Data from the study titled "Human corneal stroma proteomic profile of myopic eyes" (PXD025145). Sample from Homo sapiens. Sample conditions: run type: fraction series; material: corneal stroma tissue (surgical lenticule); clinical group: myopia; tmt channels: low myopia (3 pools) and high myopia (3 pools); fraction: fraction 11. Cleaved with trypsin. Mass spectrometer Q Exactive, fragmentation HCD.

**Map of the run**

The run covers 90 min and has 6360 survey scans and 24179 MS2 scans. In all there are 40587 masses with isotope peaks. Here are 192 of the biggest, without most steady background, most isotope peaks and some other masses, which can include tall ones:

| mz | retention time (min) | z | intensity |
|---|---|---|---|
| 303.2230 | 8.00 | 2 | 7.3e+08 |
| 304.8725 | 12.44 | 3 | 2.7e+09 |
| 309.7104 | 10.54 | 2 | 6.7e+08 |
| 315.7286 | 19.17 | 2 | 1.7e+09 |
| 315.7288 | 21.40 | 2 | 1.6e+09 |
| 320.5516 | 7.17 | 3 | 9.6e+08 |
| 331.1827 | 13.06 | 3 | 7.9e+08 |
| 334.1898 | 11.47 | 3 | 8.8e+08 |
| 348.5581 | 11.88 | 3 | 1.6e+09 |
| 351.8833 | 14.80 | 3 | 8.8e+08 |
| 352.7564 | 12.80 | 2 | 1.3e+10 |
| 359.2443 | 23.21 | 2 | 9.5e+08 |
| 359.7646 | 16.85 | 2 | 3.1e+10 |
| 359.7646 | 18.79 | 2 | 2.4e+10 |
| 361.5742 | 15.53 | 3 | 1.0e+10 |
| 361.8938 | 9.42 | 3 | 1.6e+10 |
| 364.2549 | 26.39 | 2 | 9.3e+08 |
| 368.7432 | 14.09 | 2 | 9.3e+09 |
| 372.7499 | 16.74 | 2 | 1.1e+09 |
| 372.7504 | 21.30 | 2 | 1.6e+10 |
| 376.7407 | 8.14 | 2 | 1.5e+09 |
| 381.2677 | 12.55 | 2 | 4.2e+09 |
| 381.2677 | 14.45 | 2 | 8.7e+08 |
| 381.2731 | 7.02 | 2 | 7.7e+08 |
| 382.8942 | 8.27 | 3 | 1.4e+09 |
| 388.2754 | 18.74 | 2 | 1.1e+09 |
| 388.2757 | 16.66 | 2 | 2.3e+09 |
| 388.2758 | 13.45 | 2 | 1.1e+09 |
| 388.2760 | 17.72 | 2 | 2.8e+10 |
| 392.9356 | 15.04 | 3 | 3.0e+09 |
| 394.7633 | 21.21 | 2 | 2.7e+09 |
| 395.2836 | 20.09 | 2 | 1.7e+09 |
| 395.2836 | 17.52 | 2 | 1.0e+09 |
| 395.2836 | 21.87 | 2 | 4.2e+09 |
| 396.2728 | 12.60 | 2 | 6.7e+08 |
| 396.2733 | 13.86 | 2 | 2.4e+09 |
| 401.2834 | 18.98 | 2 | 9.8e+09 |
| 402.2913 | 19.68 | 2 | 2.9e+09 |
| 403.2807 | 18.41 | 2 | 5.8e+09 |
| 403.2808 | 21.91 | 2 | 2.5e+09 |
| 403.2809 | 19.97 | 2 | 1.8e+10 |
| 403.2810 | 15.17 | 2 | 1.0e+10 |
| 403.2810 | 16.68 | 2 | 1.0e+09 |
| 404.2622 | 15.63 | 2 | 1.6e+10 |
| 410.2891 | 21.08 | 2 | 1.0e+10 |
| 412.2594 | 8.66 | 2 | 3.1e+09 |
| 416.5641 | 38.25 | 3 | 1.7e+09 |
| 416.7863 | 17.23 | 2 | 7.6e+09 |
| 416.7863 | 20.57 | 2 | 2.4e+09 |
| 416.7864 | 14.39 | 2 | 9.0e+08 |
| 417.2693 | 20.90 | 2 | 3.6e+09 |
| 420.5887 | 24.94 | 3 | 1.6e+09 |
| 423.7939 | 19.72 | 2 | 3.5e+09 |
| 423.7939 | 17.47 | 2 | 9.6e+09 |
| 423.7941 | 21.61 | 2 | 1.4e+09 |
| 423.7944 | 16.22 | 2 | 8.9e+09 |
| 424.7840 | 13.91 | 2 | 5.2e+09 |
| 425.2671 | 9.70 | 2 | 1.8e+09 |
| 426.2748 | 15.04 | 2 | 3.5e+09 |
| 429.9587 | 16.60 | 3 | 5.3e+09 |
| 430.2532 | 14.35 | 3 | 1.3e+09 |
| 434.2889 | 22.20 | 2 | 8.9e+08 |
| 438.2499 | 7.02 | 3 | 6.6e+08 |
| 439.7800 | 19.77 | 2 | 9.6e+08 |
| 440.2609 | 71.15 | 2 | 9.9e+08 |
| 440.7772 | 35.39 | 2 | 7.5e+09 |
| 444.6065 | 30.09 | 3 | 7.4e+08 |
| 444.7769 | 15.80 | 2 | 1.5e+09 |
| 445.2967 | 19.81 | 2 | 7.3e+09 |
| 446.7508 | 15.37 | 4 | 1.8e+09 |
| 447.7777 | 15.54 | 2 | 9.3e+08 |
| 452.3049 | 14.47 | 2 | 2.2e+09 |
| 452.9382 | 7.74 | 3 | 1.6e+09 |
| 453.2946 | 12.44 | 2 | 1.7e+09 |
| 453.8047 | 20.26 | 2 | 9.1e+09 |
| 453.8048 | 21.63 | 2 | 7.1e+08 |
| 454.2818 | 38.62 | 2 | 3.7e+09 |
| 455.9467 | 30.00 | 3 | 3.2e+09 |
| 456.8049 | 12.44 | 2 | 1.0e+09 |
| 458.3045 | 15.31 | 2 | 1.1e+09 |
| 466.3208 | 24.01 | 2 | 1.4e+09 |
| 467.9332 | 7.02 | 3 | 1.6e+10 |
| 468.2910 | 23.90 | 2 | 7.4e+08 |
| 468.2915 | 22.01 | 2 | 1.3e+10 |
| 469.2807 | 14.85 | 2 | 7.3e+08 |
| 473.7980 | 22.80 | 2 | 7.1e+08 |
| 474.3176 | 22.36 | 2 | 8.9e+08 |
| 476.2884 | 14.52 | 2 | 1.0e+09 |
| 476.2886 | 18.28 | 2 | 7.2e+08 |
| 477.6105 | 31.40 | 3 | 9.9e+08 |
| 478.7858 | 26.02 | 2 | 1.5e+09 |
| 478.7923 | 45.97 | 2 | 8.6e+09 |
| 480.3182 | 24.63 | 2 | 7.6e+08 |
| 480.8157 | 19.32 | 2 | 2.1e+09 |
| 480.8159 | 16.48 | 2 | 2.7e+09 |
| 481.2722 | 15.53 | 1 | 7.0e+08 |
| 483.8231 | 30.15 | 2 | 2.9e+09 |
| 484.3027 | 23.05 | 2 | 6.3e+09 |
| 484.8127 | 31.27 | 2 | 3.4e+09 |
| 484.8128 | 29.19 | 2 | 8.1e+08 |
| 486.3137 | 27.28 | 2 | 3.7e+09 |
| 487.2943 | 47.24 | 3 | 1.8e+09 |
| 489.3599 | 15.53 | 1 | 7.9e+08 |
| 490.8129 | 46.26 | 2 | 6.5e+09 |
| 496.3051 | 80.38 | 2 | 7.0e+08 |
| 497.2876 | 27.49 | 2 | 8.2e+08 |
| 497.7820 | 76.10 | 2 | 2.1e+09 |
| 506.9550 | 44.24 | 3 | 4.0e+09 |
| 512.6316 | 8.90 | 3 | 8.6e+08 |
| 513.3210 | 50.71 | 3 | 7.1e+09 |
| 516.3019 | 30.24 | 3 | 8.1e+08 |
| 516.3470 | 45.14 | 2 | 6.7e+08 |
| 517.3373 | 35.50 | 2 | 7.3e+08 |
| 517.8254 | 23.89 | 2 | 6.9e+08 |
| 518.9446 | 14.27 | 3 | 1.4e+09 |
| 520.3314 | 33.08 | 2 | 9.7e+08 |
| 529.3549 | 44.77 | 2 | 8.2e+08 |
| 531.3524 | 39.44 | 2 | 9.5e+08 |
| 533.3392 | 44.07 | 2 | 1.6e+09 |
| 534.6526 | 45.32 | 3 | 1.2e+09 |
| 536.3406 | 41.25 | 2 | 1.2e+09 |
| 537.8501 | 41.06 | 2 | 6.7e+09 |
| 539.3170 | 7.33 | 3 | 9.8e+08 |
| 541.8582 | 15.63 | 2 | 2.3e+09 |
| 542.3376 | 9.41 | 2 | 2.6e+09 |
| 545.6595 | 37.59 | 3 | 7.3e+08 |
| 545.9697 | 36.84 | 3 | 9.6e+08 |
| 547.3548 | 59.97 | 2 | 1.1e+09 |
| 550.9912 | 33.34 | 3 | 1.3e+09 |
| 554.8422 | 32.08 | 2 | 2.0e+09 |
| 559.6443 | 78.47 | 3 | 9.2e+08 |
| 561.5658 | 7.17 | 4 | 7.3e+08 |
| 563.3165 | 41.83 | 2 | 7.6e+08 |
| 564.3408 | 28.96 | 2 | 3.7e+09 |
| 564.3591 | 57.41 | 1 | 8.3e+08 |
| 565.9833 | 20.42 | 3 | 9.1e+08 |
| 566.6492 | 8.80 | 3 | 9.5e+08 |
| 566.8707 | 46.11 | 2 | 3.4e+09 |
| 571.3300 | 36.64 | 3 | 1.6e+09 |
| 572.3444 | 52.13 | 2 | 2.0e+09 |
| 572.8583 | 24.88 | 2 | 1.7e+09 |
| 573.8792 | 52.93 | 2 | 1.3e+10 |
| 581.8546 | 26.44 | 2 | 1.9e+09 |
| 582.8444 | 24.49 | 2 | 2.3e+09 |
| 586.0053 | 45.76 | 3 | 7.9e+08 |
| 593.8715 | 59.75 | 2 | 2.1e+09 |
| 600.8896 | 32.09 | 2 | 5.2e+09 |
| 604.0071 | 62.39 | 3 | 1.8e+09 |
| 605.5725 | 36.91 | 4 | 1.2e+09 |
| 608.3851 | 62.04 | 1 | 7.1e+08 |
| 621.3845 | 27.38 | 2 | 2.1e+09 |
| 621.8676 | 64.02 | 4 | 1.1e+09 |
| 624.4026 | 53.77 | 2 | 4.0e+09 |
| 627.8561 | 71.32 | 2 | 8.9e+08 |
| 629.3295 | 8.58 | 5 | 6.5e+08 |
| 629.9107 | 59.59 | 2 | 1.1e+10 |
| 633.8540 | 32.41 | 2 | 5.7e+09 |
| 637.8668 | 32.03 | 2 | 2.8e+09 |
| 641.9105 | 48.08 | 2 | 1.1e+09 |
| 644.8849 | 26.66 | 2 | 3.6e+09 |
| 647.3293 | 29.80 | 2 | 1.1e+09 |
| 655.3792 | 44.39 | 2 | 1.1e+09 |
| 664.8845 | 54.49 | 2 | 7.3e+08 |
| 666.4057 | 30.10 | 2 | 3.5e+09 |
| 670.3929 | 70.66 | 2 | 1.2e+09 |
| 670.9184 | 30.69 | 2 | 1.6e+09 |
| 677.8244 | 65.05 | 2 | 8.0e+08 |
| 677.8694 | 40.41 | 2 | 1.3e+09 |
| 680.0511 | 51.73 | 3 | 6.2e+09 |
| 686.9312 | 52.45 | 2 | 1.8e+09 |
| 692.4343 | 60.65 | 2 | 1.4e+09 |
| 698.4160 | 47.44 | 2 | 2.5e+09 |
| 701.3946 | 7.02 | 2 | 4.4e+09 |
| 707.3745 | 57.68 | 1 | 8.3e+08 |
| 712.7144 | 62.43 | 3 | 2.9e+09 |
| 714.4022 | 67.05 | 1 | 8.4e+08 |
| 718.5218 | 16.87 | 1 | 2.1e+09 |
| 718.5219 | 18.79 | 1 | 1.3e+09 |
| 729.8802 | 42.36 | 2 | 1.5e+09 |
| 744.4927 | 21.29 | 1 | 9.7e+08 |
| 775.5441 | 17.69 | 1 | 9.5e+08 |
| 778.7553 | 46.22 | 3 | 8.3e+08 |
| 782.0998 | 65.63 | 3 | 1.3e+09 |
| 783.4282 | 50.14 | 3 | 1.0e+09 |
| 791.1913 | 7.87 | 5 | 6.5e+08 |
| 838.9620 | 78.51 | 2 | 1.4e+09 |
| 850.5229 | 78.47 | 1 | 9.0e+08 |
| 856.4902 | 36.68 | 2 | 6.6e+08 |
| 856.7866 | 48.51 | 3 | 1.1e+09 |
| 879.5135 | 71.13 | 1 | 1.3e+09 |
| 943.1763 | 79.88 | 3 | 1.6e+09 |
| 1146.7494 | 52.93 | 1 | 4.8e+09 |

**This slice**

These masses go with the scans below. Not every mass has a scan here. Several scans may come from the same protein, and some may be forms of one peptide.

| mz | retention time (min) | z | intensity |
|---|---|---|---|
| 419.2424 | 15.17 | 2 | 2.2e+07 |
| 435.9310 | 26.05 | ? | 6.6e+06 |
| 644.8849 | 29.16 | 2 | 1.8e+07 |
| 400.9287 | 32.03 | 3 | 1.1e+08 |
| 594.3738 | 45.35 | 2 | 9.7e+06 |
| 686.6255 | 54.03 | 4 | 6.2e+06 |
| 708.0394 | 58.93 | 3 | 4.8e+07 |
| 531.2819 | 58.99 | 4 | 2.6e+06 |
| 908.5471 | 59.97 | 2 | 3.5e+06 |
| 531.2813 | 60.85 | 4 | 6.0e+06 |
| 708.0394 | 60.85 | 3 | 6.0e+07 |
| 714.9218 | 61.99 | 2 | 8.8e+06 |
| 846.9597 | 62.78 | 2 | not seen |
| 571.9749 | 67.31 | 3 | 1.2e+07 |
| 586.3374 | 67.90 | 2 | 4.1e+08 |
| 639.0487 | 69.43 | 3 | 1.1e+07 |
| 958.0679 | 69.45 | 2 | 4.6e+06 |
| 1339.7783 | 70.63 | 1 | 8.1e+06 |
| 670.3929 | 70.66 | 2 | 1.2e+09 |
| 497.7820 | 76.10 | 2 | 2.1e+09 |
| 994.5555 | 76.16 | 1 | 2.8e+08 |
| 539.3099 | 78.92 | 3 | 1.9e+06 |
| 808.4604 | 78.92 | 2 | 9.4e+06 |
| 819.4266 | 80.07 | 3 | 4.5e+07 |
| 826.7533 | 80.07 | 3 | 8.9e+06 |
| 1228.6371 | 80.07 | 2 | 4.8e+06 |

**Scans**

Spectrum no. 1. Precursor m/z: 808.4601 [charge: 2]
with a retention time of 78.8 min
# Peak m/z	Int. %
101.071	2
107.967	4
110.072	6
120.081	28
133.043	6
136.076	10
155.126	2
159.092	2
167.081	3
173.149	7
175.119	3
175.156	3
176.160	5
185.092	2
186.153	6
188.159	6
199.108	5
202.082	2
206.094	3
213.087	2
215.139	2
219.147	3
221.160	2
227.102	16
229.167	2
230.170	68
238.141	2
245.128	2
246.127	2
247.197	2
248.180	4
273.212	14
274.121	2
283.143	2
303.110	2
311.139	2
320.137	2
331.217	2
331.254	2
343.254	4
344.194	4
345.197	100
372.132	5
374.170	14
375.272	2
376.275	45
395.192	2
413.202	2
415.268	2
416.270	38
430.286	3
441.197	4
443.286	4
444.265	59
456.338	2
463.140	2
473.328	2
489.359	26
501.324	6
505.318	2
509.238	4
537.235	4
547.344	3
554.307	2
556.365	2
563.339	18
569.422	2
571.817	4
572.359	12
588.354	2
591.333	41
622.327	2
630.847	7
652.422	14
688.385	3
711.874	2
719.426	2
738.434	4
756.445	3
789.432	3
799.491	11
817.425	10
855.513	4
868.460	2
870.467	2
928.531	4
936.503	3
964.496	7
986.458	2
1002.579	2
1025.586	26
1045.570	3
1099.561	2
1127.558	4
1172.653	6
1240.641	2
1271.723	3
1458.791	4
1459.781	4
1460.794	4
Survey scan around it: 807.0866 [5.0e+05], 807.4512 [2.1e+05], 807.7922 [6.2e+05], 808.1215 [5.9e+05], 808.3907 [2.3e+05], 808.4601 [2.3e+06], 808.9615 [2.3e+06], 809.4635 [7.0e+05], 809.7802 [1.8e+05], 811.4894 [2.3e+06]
Sequence: [+229.1629]-DVFPEFYLK[+229.1629] (prob. 0.99)
Assignments:
ion	m/z
b1	345.197
intact tag	230.170
b2	444.265
y1	376.275
b3	591.333
a2	416.270
F immonium	120.081
y2	489.359
y6	1025.586
a3	563.339
internal PE	227.102
y3	652.422
internal FPE	374.170
y4	799.491
Y immonium	136.076
b5	817.425
b6	964.496
y7	1172.653
internal PE-CO	199.108
b7	1127.558
internal PEFY	537.235
internal VFP	344.194
y5	928.531
a5	789.432
a6	936.503
b4	688.385
y8	1271.723
internal FP	245.128
a7	1099.561
b8	1240.641
internal FY-CO	283.143
internal FY	311.139

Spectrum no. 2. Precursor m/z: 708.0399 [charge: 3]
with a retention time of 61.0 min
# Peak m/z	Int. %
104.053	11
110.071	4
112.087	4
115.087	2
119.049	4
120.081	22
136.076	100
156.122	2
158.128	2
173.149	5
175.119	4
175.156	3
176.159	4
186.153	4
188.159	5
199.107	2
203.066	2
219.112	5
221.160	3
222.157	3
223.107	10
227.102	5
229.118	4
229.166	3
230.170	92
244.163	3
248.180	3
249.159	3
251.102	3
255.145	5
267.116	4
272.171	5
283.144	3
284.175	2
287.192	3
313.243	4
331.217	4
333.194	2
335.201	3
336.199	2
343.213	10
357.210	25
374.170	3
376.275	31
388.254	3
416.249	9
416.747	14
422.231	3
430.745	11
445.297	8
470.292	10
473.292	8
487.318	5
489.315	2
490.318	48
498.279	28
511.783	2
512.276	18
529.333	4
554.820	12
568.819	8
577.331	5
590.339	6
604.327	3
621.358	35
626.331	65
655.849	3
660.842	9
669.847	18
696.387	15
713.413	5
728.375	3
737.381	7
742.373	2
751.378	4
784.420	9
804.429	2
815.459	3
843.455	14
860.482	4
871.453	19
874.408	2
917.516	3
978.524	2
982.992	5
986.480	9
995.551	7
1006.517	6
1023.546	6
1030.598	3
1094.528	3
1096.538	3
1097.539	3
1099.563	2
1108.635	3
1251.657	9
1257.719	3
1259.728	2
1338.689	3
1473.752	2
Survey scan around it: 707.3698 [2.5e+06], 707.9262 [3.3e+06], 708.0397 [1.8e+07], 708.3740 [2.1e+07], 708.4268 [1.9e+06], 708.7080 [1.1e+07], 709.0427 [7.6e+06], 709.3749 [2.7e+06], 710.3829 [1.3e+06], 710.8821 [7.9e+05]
Sequence: [+229.1629]-TRPEFYLN[+0.9840]SYMNK[+229.1629] (prob. 0.99)
Assignments:
ion	m/z
Y immonium	136.076
intact tag	230.170
b8++	626.331
y2	490.318
y3	621.358
y1	376.275
b4++	357.210
F immonium	120.081
y5	871.453
b9++	669.847
b6++	512.276
b4-NH3	696.387
b5-NH3	843.455
b5++	430.745
M immonium	104.053
b2-NH3	470.292
internal SY-CO	223.107
y4	784.420
b9-H2O++	660.842
b8	1251.657
y6	986.480
y2-NH3	473.292
b7++	568.819
a6	995.551
b6	1023.546
b6-NH3	1006.517
b4	713.413
internal PE	227.102
b2	487.318
b5	860.482
internal LN[+0.9840]	229.118
b1	331.217
b10++	751.378
R-NH3 immonium	112.087
b2++	244.163
internal SY	251.102
b9	1338.689
y3-NH3	604.327
internal PEF	374.170
b5-NH3++	422.231
internal PE-CO	199.107
b10-H2O++	742.373
y7	1099.563
internal N[+0.9840]S	203.066
b3-NH3++	284.175

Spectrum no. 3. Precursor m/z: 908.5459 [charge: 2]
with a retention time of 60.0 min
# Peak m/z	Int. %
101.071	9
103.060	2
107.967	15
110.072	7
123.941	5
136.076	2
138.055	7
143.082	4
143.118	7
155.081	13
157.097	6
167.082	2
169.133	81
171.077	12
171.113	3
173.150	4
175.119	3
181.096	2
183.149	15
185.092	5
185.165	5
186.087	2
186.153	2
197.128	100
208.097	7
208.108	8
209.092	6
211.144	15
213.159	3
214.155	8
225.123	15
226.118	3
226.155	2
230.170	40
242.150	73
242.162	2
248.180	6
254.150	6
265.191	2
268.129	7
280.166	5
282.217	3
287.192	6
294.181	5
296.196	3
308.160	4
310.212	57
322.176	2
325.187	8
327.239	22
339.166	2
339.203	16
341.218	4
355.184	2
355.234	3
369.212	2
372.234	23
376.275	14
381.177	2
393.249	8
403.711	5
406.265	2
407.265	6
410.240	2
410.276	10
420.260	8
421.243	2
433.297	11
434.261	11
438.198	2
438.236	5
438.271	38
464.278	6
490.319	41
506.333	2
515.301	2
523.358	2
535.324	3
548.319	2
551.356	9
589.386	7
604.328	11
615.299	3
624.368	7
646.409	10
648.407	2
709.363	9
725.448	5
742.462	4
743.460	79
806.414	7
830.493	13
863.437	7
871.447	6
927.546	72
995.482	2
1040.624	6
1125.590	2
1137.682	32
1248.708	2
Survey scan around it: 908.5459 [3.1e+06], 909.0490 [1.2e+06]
Sequence: LQPVLQPLPSPGVGGK[+229.1629] (prob. 0.99)
Assignments:
ion	m/z
internal PV	197.128
internal PV-CO	169.133
y6	743.460
b2	242.150
y8	927.546
internal PVL	310.212
y3	490.319
intact tag	230.170
b4	438.271
y10	1137.682
b3	339.203
b2-NH3	225.123
internal PL	211.144
internal PL-CO	183.149
y1	376.275
internal PG	155.081
y7	830.493
y2	433.297
a4	410.276
y5	646.409
b5	551.356
Q immonium	101.071
internal QPV	325.187
a2	214.155
b4-H2O	420.260
y11-H2O++	624.368
y4	589.386
internal PGV	254.150
y9	1040.624
internal GV	157.097
y8++	464.278
internal PSPGV	438.236
internal PS	185.092
internal VL-CO	185.165
internal VLQ	341.218
internal QP	226.118
internal VL	213.159
internal PVLQP	535.324
internal PVLQPL	648.407
internal PSPG	339.166
y11-NH3	1248.708
b3-NH3	322.176
a5	523.358
internal PS-H2O	167.082
b4-NH3	421.243

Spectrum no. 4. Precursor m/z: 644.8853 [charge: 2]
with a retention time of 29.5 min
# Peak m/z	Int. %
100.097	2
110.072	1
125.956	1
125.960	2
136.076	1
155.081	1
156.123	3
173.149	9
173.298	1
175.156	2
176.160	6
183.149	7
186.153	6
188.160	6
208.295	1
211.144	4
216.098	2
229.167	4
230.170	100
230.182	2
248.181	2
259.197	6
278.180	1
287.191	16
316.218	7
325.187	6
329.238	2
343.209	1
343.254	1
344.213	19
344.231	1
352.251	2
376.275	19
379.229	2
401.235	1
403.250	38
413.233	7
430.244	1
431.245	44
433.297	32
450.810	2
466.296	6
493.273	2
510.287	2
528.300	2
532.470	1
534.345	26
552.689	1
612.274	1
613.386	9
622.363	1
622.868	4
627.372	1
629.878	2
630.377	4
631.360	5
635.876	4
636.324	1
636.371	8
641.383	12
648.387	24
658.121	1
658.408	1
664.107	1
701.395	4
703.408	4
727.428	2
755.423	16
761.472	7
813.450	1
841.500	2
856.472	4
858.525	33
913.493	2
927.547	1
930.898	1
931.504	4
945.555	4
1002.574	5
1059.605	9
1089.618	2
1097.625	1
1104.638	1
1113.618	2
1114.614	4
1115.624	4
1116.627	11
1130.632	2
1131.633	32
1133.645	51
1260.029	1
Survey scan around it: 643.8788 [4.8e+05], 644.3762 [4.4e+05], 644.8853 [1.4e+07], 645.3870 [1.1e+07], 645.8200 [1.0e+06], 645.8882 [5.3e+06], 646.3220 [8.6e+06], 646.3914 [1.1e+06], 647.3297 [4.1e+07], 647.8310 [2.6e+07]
Sequence: [+229.1629]-GGSPLNTGK[+229.1629] (prob. 0.99)
Assignments:
ion	m/z
intact tag	230.170
b3	431.245
a3	403.250
y6	858.525
y2	433.297
y3	534.345
y4	648.387
y1	376.275
b2	344.213
b1	287.191
b6	755.423
b5	641.383
a5	613.386
precursor-NH3++	636.371
internal PL-CO	183.149
y5	761.472
b3-H2O	413.233
a2	316.218
a1	259.197
internal PLN	325.187
y4-NH3	631.360
y8	1002.574
precursor-H2O++	635.876
y4-H2O	630.377
b7	856.472
y7	945.555
internal PL	211.144
b8	913.493
y6-NH3	841.500
a6	727.428
b4-H2O	510.287
b4	528.300
internal NT	216.098
y7-H2O	927.547

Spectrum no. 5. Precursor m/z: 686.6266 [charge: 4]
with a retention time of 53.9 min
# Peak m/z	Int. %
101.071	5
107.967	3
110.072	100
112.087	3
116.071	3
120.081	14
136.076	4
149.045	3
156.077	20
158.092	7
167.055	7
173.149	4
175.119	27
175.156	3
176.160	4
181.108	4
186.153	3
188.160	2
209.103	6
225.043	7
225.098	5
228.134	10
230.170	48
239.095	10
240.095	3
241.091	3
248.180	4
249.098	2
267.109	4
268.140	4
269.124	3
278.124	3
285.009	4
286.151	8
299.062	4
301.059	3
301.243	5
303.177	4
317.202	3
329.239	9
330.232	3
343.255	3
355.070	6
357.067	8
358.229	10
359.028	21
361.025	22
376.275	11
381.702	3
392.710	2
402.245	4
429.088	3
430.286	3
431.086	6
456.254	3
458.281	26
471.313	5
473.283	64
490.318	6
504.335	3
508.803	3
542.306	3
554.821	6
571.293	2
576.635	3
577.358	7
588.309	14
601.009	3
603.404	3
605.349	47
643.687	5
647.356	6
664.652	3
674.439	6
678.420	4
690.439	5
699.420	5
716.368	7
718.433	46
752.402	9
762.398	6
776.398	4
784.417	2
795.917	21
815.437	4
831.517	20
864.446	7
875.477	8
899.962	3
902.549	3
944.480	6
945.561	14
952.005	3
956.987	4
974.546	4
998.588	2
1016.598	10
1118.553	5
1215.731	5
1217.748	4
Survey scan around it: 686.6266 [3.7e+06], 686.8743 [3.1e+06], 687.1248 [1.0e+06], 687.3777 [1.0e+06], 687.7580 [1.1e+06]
Sequence: [+229.1629]-VEFLLNAHSSK[+229.1629]DEVQN[+0.9840]AVQR (prob. 0.99)
Assignments:
ion	m/z
H immonium	110.072
y4	473.283
intact tag	230.170
b3	605.349
b4	718.433
y1	175.119
b2	458.281
y12++	795.917
b5	831.517
y5	588.309
b6	945.561
F immonium	120.081
b7	1016.598
internal LN	228.134
b1	329.239
y11++	752.402
y2-NH3	286.151
y13++	864.446
y6	716.368
y1-NH3	158.092
a3	577.358
internal AH	209.103
internal SSK[+229.1629]D	647.356
y8	944.480
a4	690.439
a1	301.243
b13+++	643.687
Q immonium	101.071
internal HS	225.098
y7	815.437
y2	303.177
internal AH-CO	181.108
y3	402.245
y15++	956.987
R-NH3 immonium	112.087
y13+++	576.635
a2	430.286
y14++	899.962
y4-NH3	456.254
b7-H2O	998.588

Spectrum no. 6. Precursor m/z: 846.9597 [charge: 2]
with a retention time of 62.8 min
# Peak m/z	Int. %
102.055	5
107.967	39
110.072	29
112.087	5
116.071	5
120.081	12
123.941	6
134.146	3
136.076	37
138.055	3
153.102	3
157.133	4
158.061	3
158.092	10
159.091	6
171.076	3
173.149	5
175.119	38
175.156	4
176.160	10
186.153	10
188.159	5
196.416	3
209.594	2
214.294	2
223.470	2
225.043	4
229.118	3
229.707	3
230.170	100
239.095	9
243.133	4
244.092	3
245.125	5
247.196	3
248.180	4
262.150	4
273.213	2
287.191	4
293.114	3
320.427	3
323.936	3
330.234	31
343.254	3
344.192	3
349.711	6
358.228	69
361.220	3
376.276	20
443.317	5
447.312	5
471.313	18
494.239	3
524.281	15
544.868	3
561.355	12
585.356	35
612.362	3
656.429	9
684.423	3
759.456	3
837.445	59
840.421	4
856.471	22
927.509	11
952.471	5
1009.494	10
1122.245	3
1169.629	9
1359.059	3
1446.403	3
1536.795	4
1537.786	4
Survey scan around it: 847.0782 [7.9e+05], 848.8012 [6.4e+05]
Sequence: [+229.1629]-QINVGN[+0.9840]ALEYVSR (prob. 0.99)
Assignments:
ion	m/z
intact tag	230.170
b1	358.228
y7	837.445
y1	175.119
Y immonium	136.076
b3	585.356
a1	330.234
b6	856.471
b2	471.313
y4	524.281
b7	927.509
y1-NH3	158.092
y9	1009.494
b9	1169.629
a4	656.429
E immonium	102.055
a2	443.317
y2-NH3	245.125
y8	952.471
R-NH3 immonium	112.087
y2	262.150
internal LE	243.133
b4	684.423
y3	361.220
y3-NH3	344.192
internal EY	293.114
internal GN[+0.9840]A	244.092

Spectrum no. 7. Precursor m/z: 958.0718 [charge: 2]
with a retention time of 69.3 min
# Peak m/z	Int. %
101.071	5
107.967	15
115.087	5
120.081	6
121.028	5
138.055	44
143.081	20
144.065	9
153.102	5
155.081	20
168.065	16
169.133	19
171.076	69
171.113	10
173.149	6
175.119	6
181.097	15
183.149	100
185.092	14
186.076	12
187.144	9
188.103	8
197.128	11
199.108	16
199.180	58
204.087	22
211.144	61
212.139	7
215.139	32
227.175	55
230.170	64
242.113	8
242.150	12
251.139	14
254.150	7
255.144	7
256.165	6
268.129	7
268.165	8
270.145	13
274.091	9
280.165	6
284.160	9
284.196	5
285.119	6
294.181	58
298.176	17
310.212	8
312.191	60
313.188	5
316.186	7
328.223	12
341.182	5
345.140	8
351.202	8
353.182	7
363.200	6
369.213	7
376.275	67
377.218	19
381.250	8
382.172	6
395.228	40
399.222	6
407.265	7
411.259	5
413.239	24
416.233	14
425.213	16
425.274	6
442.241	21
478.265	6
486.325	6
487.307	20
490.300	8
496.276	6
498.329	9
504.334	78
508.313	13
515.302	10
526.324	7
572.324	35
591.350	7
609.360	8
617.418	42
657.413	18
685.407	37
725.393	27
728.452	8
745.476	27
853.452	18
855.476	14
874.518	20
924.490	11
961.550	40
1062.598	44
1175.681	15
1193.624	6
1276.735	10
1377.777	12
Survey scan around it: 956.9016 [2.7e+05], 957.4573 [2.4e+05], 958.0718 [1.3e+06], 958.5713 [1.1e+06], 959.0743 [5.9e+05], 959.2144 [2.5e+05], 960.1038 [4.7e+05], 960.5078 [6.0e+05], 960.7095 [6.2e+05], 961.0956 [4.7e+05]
Sequence: LLTPITTLTSEQIQK[+229.1629] (prob. 0.99)
Assignments:
ion	m/z
y2	504.334
y1	376.275
intact tag	230.170
internal LTP	312.191
internal LTP-H2O	294.181
a2	199.180
b2	227.175
y7	1062.598
y3	617.418
y6	961.550
y4	745.476
internal TPIT	413.239
y5	874.518
y2-NH3	487.307
internal ITT-H2O	298.176
y8	1175.681
b3	328.223
y10	1377.777
y9	1276.735
b3-H2O	310.212
y4-NH3	728.452
internal SEQ	345.140
internal ITT	316.186
b4-H2O	407.265
internal PITTL	526.324
y2-H2O	486.325
b4	425.274
Q immonium	101.071

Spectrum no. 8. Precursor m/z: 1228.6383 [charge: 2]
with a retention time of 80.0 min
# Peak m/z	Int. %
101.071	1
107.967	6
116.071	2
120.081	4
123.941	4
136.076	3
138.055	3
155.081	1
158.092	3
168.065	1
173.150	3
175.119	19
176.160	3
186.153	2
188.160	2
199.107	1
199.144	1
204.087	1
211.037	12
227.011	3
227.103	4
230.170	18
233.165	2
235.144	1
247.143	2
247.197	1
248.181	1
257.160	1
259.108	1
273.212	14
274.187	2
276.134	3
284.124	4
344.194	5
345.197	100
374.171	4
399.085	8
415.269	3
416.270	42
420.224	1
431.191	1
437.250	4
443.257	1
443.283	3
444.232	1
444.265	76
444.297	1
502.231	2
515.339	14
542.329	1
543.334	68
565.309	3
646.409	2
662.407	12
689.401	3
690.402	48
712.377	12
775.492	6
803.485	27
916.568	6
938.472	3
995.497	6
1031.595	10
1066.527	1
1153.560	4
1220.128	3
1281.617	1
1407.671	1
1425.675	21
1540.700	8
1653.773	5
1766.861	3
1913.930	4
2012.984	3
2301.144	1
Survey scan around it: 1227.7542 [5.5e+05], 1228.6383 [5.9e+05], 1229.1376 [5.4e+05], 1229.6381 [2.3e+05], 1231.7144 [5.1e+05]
Sequence: [+229.1629]-DVVFLIDGSQSAGPEFQYVR (prob. 0.99)
Assignments:
ion	m/z
b1	345.197
b2	444.265
b3	543.334
b4	690.402
a2	416.270
b5	803.485
y13	1425.675
y1	175.119
intact tag	230.170
a3	515.339
y5	712.377
a4	662.407
b7	1031.595
y14	1540.700
y8	995.497
b6	916.568
a5	775.492
y15	1653.773
internal PE	227.103
y10	1153.560
y17	1913.930
F immonium	120.081
y3	437.250
internal PEF	374.171
internal GPE	284.124
y7	938.472
y4	565.309
y16	1766.861
internal FQ	276.134
y1-NH3	158.092
Y immonium	136.076
precursor-NH3++	1220.128
internal PEFQ	502.231
y2	274.187
internal VF	247.143
y3-NH3	420.224
internal GP	155.081
internal PE-CO	199.107
internal VV	199.144
Q immonium	101.071
internal GPEF	431.191
y2-NH3	257.160
y11	1281.617
y13-H2O	1407.671
y9	1066.527

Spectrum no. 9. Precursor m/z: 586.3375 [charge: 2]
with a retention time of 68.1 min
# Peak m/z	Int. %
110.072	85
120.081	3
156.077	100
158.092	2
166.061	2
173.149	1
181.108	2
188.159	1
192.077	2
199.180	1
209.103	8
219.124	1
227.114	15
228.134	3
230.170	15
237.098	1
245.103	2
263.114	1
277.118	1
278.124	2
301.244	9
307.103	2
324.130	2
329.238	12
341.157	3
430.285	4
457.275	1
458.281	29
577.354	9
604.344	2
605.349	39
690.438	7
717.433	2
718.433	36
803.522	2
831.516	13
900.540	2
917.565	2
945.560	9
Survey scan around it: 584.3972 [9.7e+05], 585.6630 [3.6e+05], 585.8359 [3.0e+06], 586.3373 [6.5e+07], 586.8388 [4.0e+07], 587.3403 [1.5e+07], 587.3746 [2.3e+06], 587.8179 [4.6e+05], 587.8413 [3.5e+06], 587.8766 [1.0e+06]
Relative to scan 5, the neutral mass is about 1571.82 Da lighter. Shared peaks include that scan's b1, b2, b3, b4, b5 and b6.
Sequence: [+229.1629]-VEFLLNAH (prob. 0.99)
Assignments:
ion	m/z
y1	156.077
H immonium	110.072
b3	605.349
b4	718.433
b2	458.281
y2	227.114
intact tag	230.170
b5	831.516
b1	329.238
a1	301.244
b6	945.560
a3	577.354
y2-H2O	209.103
a4	690.438
a2	430.285
y3	341.157
internal LN	228.134
F immonium	120.081
y3-NH3	324.130
a5	803.522
a6	917.565
internal EF	277.118

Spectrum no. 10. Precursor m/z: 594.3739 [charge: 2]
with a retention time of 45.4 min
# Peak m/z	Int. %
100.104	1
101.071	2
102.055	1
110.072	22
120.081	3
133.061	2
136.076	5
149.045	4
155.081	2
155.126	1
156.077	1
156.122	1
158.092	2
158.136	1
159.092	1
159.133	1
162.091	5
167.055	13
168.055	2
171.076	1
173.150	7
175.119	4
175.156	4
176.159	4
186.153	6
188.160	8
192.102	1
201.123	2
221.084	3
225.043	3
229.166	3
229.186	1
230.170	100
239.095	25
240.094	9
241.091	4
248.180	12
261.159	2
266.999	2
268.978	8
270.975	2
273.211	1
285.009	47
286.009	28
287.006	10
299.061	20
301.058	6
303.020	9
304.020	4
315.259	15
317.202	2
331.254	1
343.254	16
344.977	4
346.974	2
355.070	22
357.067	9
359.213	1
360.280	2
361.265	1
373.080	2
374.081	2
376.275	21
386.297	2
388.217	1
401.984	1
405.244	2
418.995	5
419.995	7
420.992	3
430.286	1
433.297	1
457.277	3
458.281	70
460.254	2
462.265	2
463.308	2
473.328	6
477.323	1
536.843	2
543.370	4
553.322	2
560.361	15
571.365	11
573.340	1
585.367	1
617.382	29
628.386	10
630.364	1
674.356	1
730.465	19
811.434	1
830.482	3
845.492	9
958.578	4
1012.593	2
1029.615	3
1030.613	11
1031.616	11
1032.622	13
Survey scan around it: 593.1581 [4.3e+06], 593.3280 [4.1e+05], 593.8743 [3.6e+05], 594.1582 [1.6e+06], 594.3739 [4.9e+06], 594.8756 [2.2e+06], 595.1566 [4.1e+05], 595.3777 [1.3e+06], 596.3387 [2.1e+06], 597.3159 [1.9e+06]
Sequence: [+229.1629]-LN[+0.9840]IGPSK[+229.1629] (prob. 0.99)
Assignments:
ion	m/z
intact tag	230.170
b2	458.281
y4	617.382
y1	376.275
y5	730.465
b1	343.254
y3	560.361
a1	315.259
b3	571.365
b4	628.386
y6	845.492
a3	543.370
y2	463.308
a2	430.286
precursor-H2O++	585.367

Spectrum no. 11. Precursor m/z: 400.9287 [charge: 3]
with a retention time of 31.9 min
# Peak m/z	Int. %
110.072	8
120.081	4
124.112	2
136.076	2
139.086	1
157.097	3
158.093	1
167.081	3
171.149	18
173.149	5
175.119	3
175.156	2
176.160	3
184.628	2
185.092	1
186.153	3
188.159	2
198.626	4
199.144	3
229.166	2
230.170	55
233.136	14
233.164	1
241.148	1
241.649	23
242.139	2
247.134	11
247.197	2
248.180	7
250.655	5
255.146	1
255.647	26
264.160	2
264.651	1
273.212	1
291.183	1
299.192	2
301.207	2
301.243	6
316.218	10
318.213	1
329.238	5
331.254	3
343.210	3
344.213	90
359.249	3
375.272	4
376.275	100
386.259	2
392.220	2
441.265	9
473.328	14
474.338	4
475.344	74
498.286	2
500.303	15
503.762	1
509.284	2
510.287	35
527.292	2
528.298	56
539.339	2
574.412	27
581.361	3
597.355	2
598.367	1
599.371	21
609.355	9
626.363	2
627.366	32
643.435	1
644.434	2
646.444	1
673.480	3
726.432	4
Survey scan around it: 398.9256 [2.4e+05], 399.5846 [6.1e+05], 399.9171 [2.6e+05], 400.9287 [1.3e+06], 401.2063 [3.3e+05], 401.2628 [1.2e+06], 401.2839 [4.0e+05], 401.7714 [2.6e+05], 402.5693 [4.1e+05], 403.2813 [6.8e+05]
Sequence: [+229.1629]-NPSVVVK[+229.1629] (prob. 0.99)
Assignments:
ion	m/z
y1	376.275
b1	344.213
y2	475.344
b3	528.298
intact tag	230.170
b3-H2O	510.287
b4	627.366
y3	574.412
a4	599.371
internal VV-CO	171.149
a3	500.303
a1	316.218
b2	441.265
b4-H2O	609.355
b5	726.432
internal VV	199.144
y4	673.480
internal PS-CO	157.097
internal PS-H2O	167.081
y1-NH3	359.249
internal PS	185.092

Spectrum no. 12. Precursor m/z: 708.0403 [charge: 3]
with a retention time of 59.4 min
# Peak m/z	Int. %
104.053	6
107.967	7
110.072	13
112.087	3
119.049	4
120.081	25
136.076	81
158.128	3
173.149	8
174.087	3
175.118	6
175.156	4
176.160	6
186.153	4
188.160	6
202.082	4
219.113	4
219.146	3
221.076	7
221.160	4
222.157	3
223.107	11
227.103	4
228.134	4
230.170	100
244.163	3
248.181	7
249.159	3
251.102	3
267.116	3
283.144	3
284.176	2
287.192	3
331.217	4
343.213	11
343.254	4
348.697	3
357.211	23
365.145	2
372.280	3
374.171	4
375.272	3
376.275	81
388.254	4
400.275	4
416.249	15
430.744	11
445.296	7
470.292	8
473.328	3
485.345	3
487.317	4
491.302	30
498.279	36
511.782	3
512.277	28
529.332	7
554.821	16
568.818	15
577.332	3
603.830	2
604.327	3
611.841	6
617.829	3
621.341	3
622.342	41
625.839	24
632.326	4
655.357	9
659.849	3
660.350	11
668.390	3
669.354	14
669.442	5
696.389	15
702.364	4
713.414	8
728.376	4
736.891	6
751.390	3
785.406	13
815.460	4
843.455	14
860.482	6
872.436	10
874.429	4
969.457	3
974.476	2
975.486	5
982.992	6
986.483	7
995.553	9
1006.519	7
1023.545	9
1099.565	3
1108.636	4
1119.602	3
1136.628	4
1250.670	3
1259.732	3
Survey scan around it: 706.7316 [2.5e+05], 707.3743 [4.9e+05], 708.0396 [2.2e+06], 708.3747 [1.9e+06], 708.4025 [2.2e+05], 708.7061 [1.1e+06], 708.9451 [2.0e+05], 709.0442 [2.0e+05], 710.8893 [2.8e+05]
The same precursor as scan 2, but 2 min earlier. A modification may sit on another residue here, which would move the fragments between the two sites. The peaks in common include scan 2's b5, b5++, b6, b6++, b7++, y1, y6 and y7.
Sequence: [+229.1629]-TRPEFYLNSYMN[+0.9840]K[+229.1629] (prob. 0.99)
Assignments:
ion	m/z
intact tag	230.170
Y immonium	136.076
y1	376.275
y3	622.342
y2	491.302
b6++	512.277
F immonium	120.081
b8++	625.839
b4++	357.211
b7++	568.818
b4-NH3	696.389
b9++	669.354
b5-NH3	843.455
y4	785.406
internal SY-CO	223.107
b9-H2O++	660.350
b5++	430.744
y5	872.436
b6	1023.545
a6	995.553
b2-NH3	470.292
b4	713.414
b6-NH3	1006.519
y6	986.483
M immonium	104.053
b5	860.482
internal NS	202.082
b2	487.317
internal LN	228.134
precursor-NH3+++	702.364
b7	1136.628
internal PEF	374.171
b1	331.217
internal PE	227.103
a7	1108.636
internal NS-CO	174.087
y6-NH3	969.457
b2++	244.163
b4-NH3++	348.697
R-NH3 immonium	112.087
internal SY	251.102
y7	1099.565
b7-NH3	1119.602
b8	1250.670
internal NSY	365.145
b3-NH3++	284.176

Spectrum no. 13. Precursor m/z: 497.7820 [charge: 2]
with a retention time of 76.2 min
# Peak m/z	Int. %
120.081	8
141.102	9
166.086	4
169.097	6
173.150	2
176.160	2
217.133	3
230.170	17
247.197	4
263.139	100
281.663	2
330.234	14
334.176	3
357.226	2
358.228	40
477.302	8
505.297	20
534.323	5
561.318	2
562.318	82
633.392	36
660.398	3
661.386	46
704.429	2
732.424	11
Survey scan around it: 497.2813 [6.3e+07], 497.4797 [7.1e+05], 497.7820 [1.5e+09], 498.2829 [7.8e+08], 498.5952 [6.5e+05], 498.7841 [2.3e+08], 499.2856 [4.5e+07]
Sequence: [+229.1629]-QFGVAPF (prob. 0.99)
Assignments:
ion	m/z
y2	263.139
b3	562.318
b4	661.386
b1	358.228
a4	633.392
b2	505.297
intact tag	230.170
a1	330.234
b5	732.424
internal AP-CO	141.102
F immonium	120.081
a2	477.302
internal AP	169.097
a3	534.323
y1	166.086
y3	334.176
a5	704.429

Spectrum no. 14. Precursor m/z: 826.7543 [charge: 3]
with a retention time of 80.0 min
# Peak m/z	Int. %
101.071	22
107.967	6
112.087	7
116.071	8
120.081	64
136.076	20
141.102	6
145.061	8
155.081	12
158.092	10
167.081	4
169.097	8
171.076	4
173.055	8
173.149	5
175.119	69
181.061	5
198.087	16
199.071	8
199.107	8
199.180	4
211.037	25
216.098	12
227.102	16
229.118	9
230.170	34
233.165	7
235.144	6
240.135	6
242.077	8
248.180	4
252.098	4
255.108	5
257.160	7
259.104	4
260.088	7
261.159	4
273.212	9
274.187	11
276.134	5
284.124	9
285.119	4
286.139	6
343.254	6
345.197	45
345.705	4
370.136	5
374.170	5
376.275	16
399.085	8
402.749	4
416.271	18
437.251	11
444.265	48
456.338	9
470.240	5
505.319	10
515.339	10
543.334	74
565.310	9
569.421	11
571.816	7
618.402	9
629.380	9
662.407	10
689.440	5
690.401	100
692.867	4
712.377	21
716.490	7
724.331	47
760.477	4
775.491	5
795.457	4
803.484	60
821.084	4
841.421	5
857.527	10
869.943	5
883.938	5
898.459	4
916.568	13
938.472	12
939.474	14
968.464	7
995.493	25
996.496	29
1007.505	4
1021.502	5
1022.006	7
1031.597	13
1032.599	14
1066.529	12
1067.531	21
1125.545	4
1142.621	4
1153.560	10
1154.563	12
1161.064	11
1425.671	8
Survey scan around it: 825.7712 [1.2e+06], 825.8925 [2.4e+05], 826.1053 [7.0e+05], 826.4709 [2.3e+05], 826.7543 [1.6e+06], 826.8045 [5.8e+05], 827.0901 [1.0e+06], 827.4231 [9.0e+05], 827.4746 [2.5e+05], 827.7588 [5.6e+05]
Compared with scan 8, this peptide measures about 21.98 Da heavier. Recurring here: that scan's y3, y4, y5, y7, y8, y9, y10 and y13.
Sequence: [+229.1629]-DVVFLIDGSQSAGPEFQYVR with a sodium ion in place of a proton (+21.982 Da); the site is not settled (prob. 0.90)
Assignments:
ion	m/z
b4	690.401
b3	543.334
y1	175.119
F immonium	120.081
b5	803.484
b2	444.265
b1	345.197
intact tag	230.170
y8 isotope	996.496
y8	995.493
Q immonium	101.071
y5	712.377
y19++	1067.531
Y immonium	136.076
a2	416.271
internal PE	227.102
internal SQ-H2O	198.087
b6	916.568
y10 isotope	1154.563
y9	1066.529
internal SQ	216.098
y7	938.472
internal GP	155.081
y2	274.187
y3	437.251
a4	662.407
y1-NH3	158.092
y10	1153.560
a3	515.339
internal GPE	284.124
y4	565.310
y13	1425.671
internal PE-CO	199.107
internal GS	145.061
y2-NH3	257.160
y17++	968.464
R-NH3 immonium	112.087
internal FL-CO	233.165
a5	775.491
internal PEF	374.170
y6	841.421
internal FQ	276.134
precursor-NH3+++	821.084
internal FL	261.159

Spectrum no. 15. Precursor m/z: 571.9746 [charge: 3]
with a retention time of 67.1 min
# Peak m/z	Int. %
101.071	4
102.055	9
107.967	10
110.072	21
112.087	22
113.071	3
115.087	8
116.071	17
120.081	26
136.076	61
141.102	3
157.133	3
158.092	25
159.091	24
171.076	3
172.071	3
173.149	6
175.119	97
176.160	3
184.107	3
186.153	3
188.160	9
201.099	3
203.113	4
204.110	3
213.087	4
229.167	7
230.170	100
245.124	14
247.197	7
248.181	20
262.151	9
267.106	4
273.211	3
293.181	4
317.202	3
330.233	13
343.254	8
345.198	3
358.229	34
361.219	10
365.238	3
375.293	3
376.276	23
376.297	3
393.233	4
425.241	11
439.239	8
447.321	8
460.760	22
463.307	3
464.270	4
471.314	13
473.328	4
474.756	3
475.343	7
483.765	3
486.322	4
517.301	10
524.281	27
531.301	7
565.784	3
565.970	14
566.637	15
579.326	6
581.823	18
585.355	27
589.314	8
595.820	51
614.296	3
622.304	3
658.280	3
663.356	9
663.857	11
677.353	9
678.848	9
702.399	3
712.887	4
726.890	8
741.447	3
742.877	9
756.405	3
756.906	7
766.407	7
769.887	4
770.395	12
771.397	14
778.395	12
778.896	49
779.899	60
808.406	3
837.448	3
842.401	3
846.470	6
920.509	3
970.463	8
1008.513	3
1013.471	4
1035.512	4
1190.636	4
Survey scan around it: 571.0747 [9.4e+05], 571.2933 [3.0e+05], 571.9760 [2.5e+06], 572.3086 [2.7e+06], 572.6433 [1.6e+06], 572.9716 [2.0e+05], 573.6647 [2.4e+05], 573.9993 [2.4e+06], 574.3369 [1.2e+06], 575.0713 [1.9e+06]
Sequence: no confident match

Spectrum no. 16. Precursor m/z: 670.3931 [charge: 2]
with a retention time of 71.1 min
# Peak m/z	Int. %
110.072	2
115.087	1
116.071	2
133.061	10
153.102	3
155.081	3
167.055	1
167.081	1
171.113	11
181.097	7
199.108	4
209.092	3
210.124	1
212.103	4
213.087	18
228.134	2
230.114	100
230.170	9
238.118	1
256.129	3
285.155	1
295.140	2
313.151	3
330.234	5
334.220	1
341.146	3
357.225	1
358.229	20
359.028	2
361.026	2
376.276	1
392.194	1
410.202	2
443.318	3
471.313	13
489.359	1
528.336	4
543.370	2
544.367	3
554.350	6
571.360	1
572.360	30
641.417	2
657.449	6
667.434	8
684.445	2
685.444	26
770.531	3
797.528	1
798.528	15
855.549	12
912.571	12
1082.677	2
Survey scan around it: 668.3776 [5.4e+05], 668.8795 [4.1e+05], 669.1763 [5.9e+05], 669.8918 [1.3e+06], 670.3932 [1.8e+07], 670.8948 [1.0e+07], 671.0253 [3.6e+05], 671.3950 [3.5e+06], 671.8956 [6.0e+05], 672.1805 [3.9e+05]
Sequence: [+229.1629]-QLTLLGGPTPN (prob. 0.99)
Assignments:
ion	m/z
y2	230.114
b3	572.360
b4	685.444
b1	358.229
y2-NH3	213.087
b5	798.528
b2	471.313
b6	855.549
b7	912.571
internal LG	171.113
y1	133.061
intact tag	230.170
b4-H2O	667.434
internal PT-H2O	181.097
b3-H2O	554.350
a4	657.449
a1	330.234
internal PT	199.108
y2-H2O	212.103
internal GP	155.081
internal GPT	256.129
y3-H2O	313.151
a5	770.531
a2	443.318
a3	544.367
internal LGG	228.134
y4-H2O	410.202
internal GPT-H2O	238.118

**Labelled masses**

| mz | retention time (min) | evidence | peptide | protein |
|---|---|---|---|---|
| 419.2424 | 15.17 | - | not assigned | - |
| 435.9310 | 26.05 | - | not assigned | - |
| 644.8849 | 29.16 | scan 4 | [+229.1629]-GGSPLNTGK[+229.1629] | COL6A3 |
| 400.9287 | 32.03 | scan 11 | [+229.1629]-NPSVVVK[+229.1629] | COL6A3 |
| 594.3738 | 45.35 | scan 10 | [+229.1629]-LN[+0.9840]IGPSK[+229.1629] | COL6A3 |
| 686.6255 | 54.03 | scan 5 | [+229.1629]-VEFLLNAHSSK[+229.1629]DEVQN[+0.9840]AVQR | COL6A3 |
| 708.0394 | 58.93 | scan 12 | [+229.1629]-TRPEFYLNSYMN[+0.9840]K[+229.1629] | COL6A3 |
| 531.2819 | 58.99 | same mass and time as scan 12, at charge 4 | [+229.1629]-TRPEFYLNSYMN[+0.9840]K[+229.1629] | COL6A3 |
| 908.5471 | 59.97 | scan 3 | LQPVLQPLPSPGVGGK[+229.1629] | COL6A3 |
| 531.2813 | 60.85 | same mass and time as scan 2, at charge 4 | [+229.1629]-TRPEFYLN[+0.9840]SYMNK[+229.1629] | COL6A3 |
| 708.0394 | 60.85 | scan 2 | [+229.1629]-TRPEFYLN[+0.9840]SYMNK[+229.1629] | COL6A3 |
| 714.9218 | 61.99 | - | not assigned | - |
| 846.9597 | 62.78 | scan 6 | [+229.1629]-QINVGN[+0.9840]ALEYVSR | COL6A3 |
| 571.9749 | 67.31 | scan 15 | not assigned | - |
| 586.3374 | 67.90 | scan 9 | [+229.1629]-VEFLLNAH | COL6A3 |
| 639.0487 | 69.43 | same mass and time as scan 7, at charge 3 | LLTPITTLTSEQIQK[+229.1629] | COL6A3 |
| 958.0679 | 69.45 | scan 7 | LLTPITTLTSEQIQK[+229.1629] | COL6A3 |
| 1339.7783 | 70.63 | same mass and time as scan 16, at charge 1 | [+229.1629]-QLTLLGGPTPN | COL6A3 |
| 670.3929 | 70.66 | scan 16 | [+229.1629]-QLTLLGGPTPN | COL6A3 |
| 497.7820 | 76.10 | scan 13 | [+229.1629]-QFGVAPF | COL6A3 |
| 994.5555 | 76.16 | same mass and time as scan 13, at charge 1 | [+229.1629]-QFGVAPF | COL6A3 |
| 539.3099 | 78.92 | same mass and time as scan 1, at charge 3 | [+229.1629]-DVFPEFYLK[+229.1629] | COL6A3 |
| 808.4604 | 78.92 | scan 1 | [+229.1629]-DVFPEFYLK[+229.1629] | COL6A3 |
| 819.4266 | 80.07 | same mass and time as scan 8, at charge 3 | [+229.1629]-DVVFLIDGSQSAGPEFQYVR | COL6A3 |
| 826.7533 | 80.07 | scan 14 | [+229.1629]-DVVFLIDGSQSAGPEFQYVR, carrying a sodium ion in place of a proton (+21.982 Da) at an undetermined site | COL6A3 |
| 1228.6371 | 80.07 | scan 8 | [+229.1629]-DVVFLIDGSQSAGPEFQYVR | COL6A3 |

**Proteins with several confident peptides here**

- Scans 1, 2, 3, 4, 5, 6, 7, 8, 9, 10, 11, 12, 13, 14 and 16: 13 peptides of Collagen alpha-3(VI) chain (COL6A3, P12111). These scans cover residues 1076-1088, 1097-1107, 1150-1156, 1216-1231, 1233-1252, 1282-1301, 1309-1321, 1361-1367, 1404-1418, 1466-1472, 1483-1491 and 1510-1518 of its 3177 residues.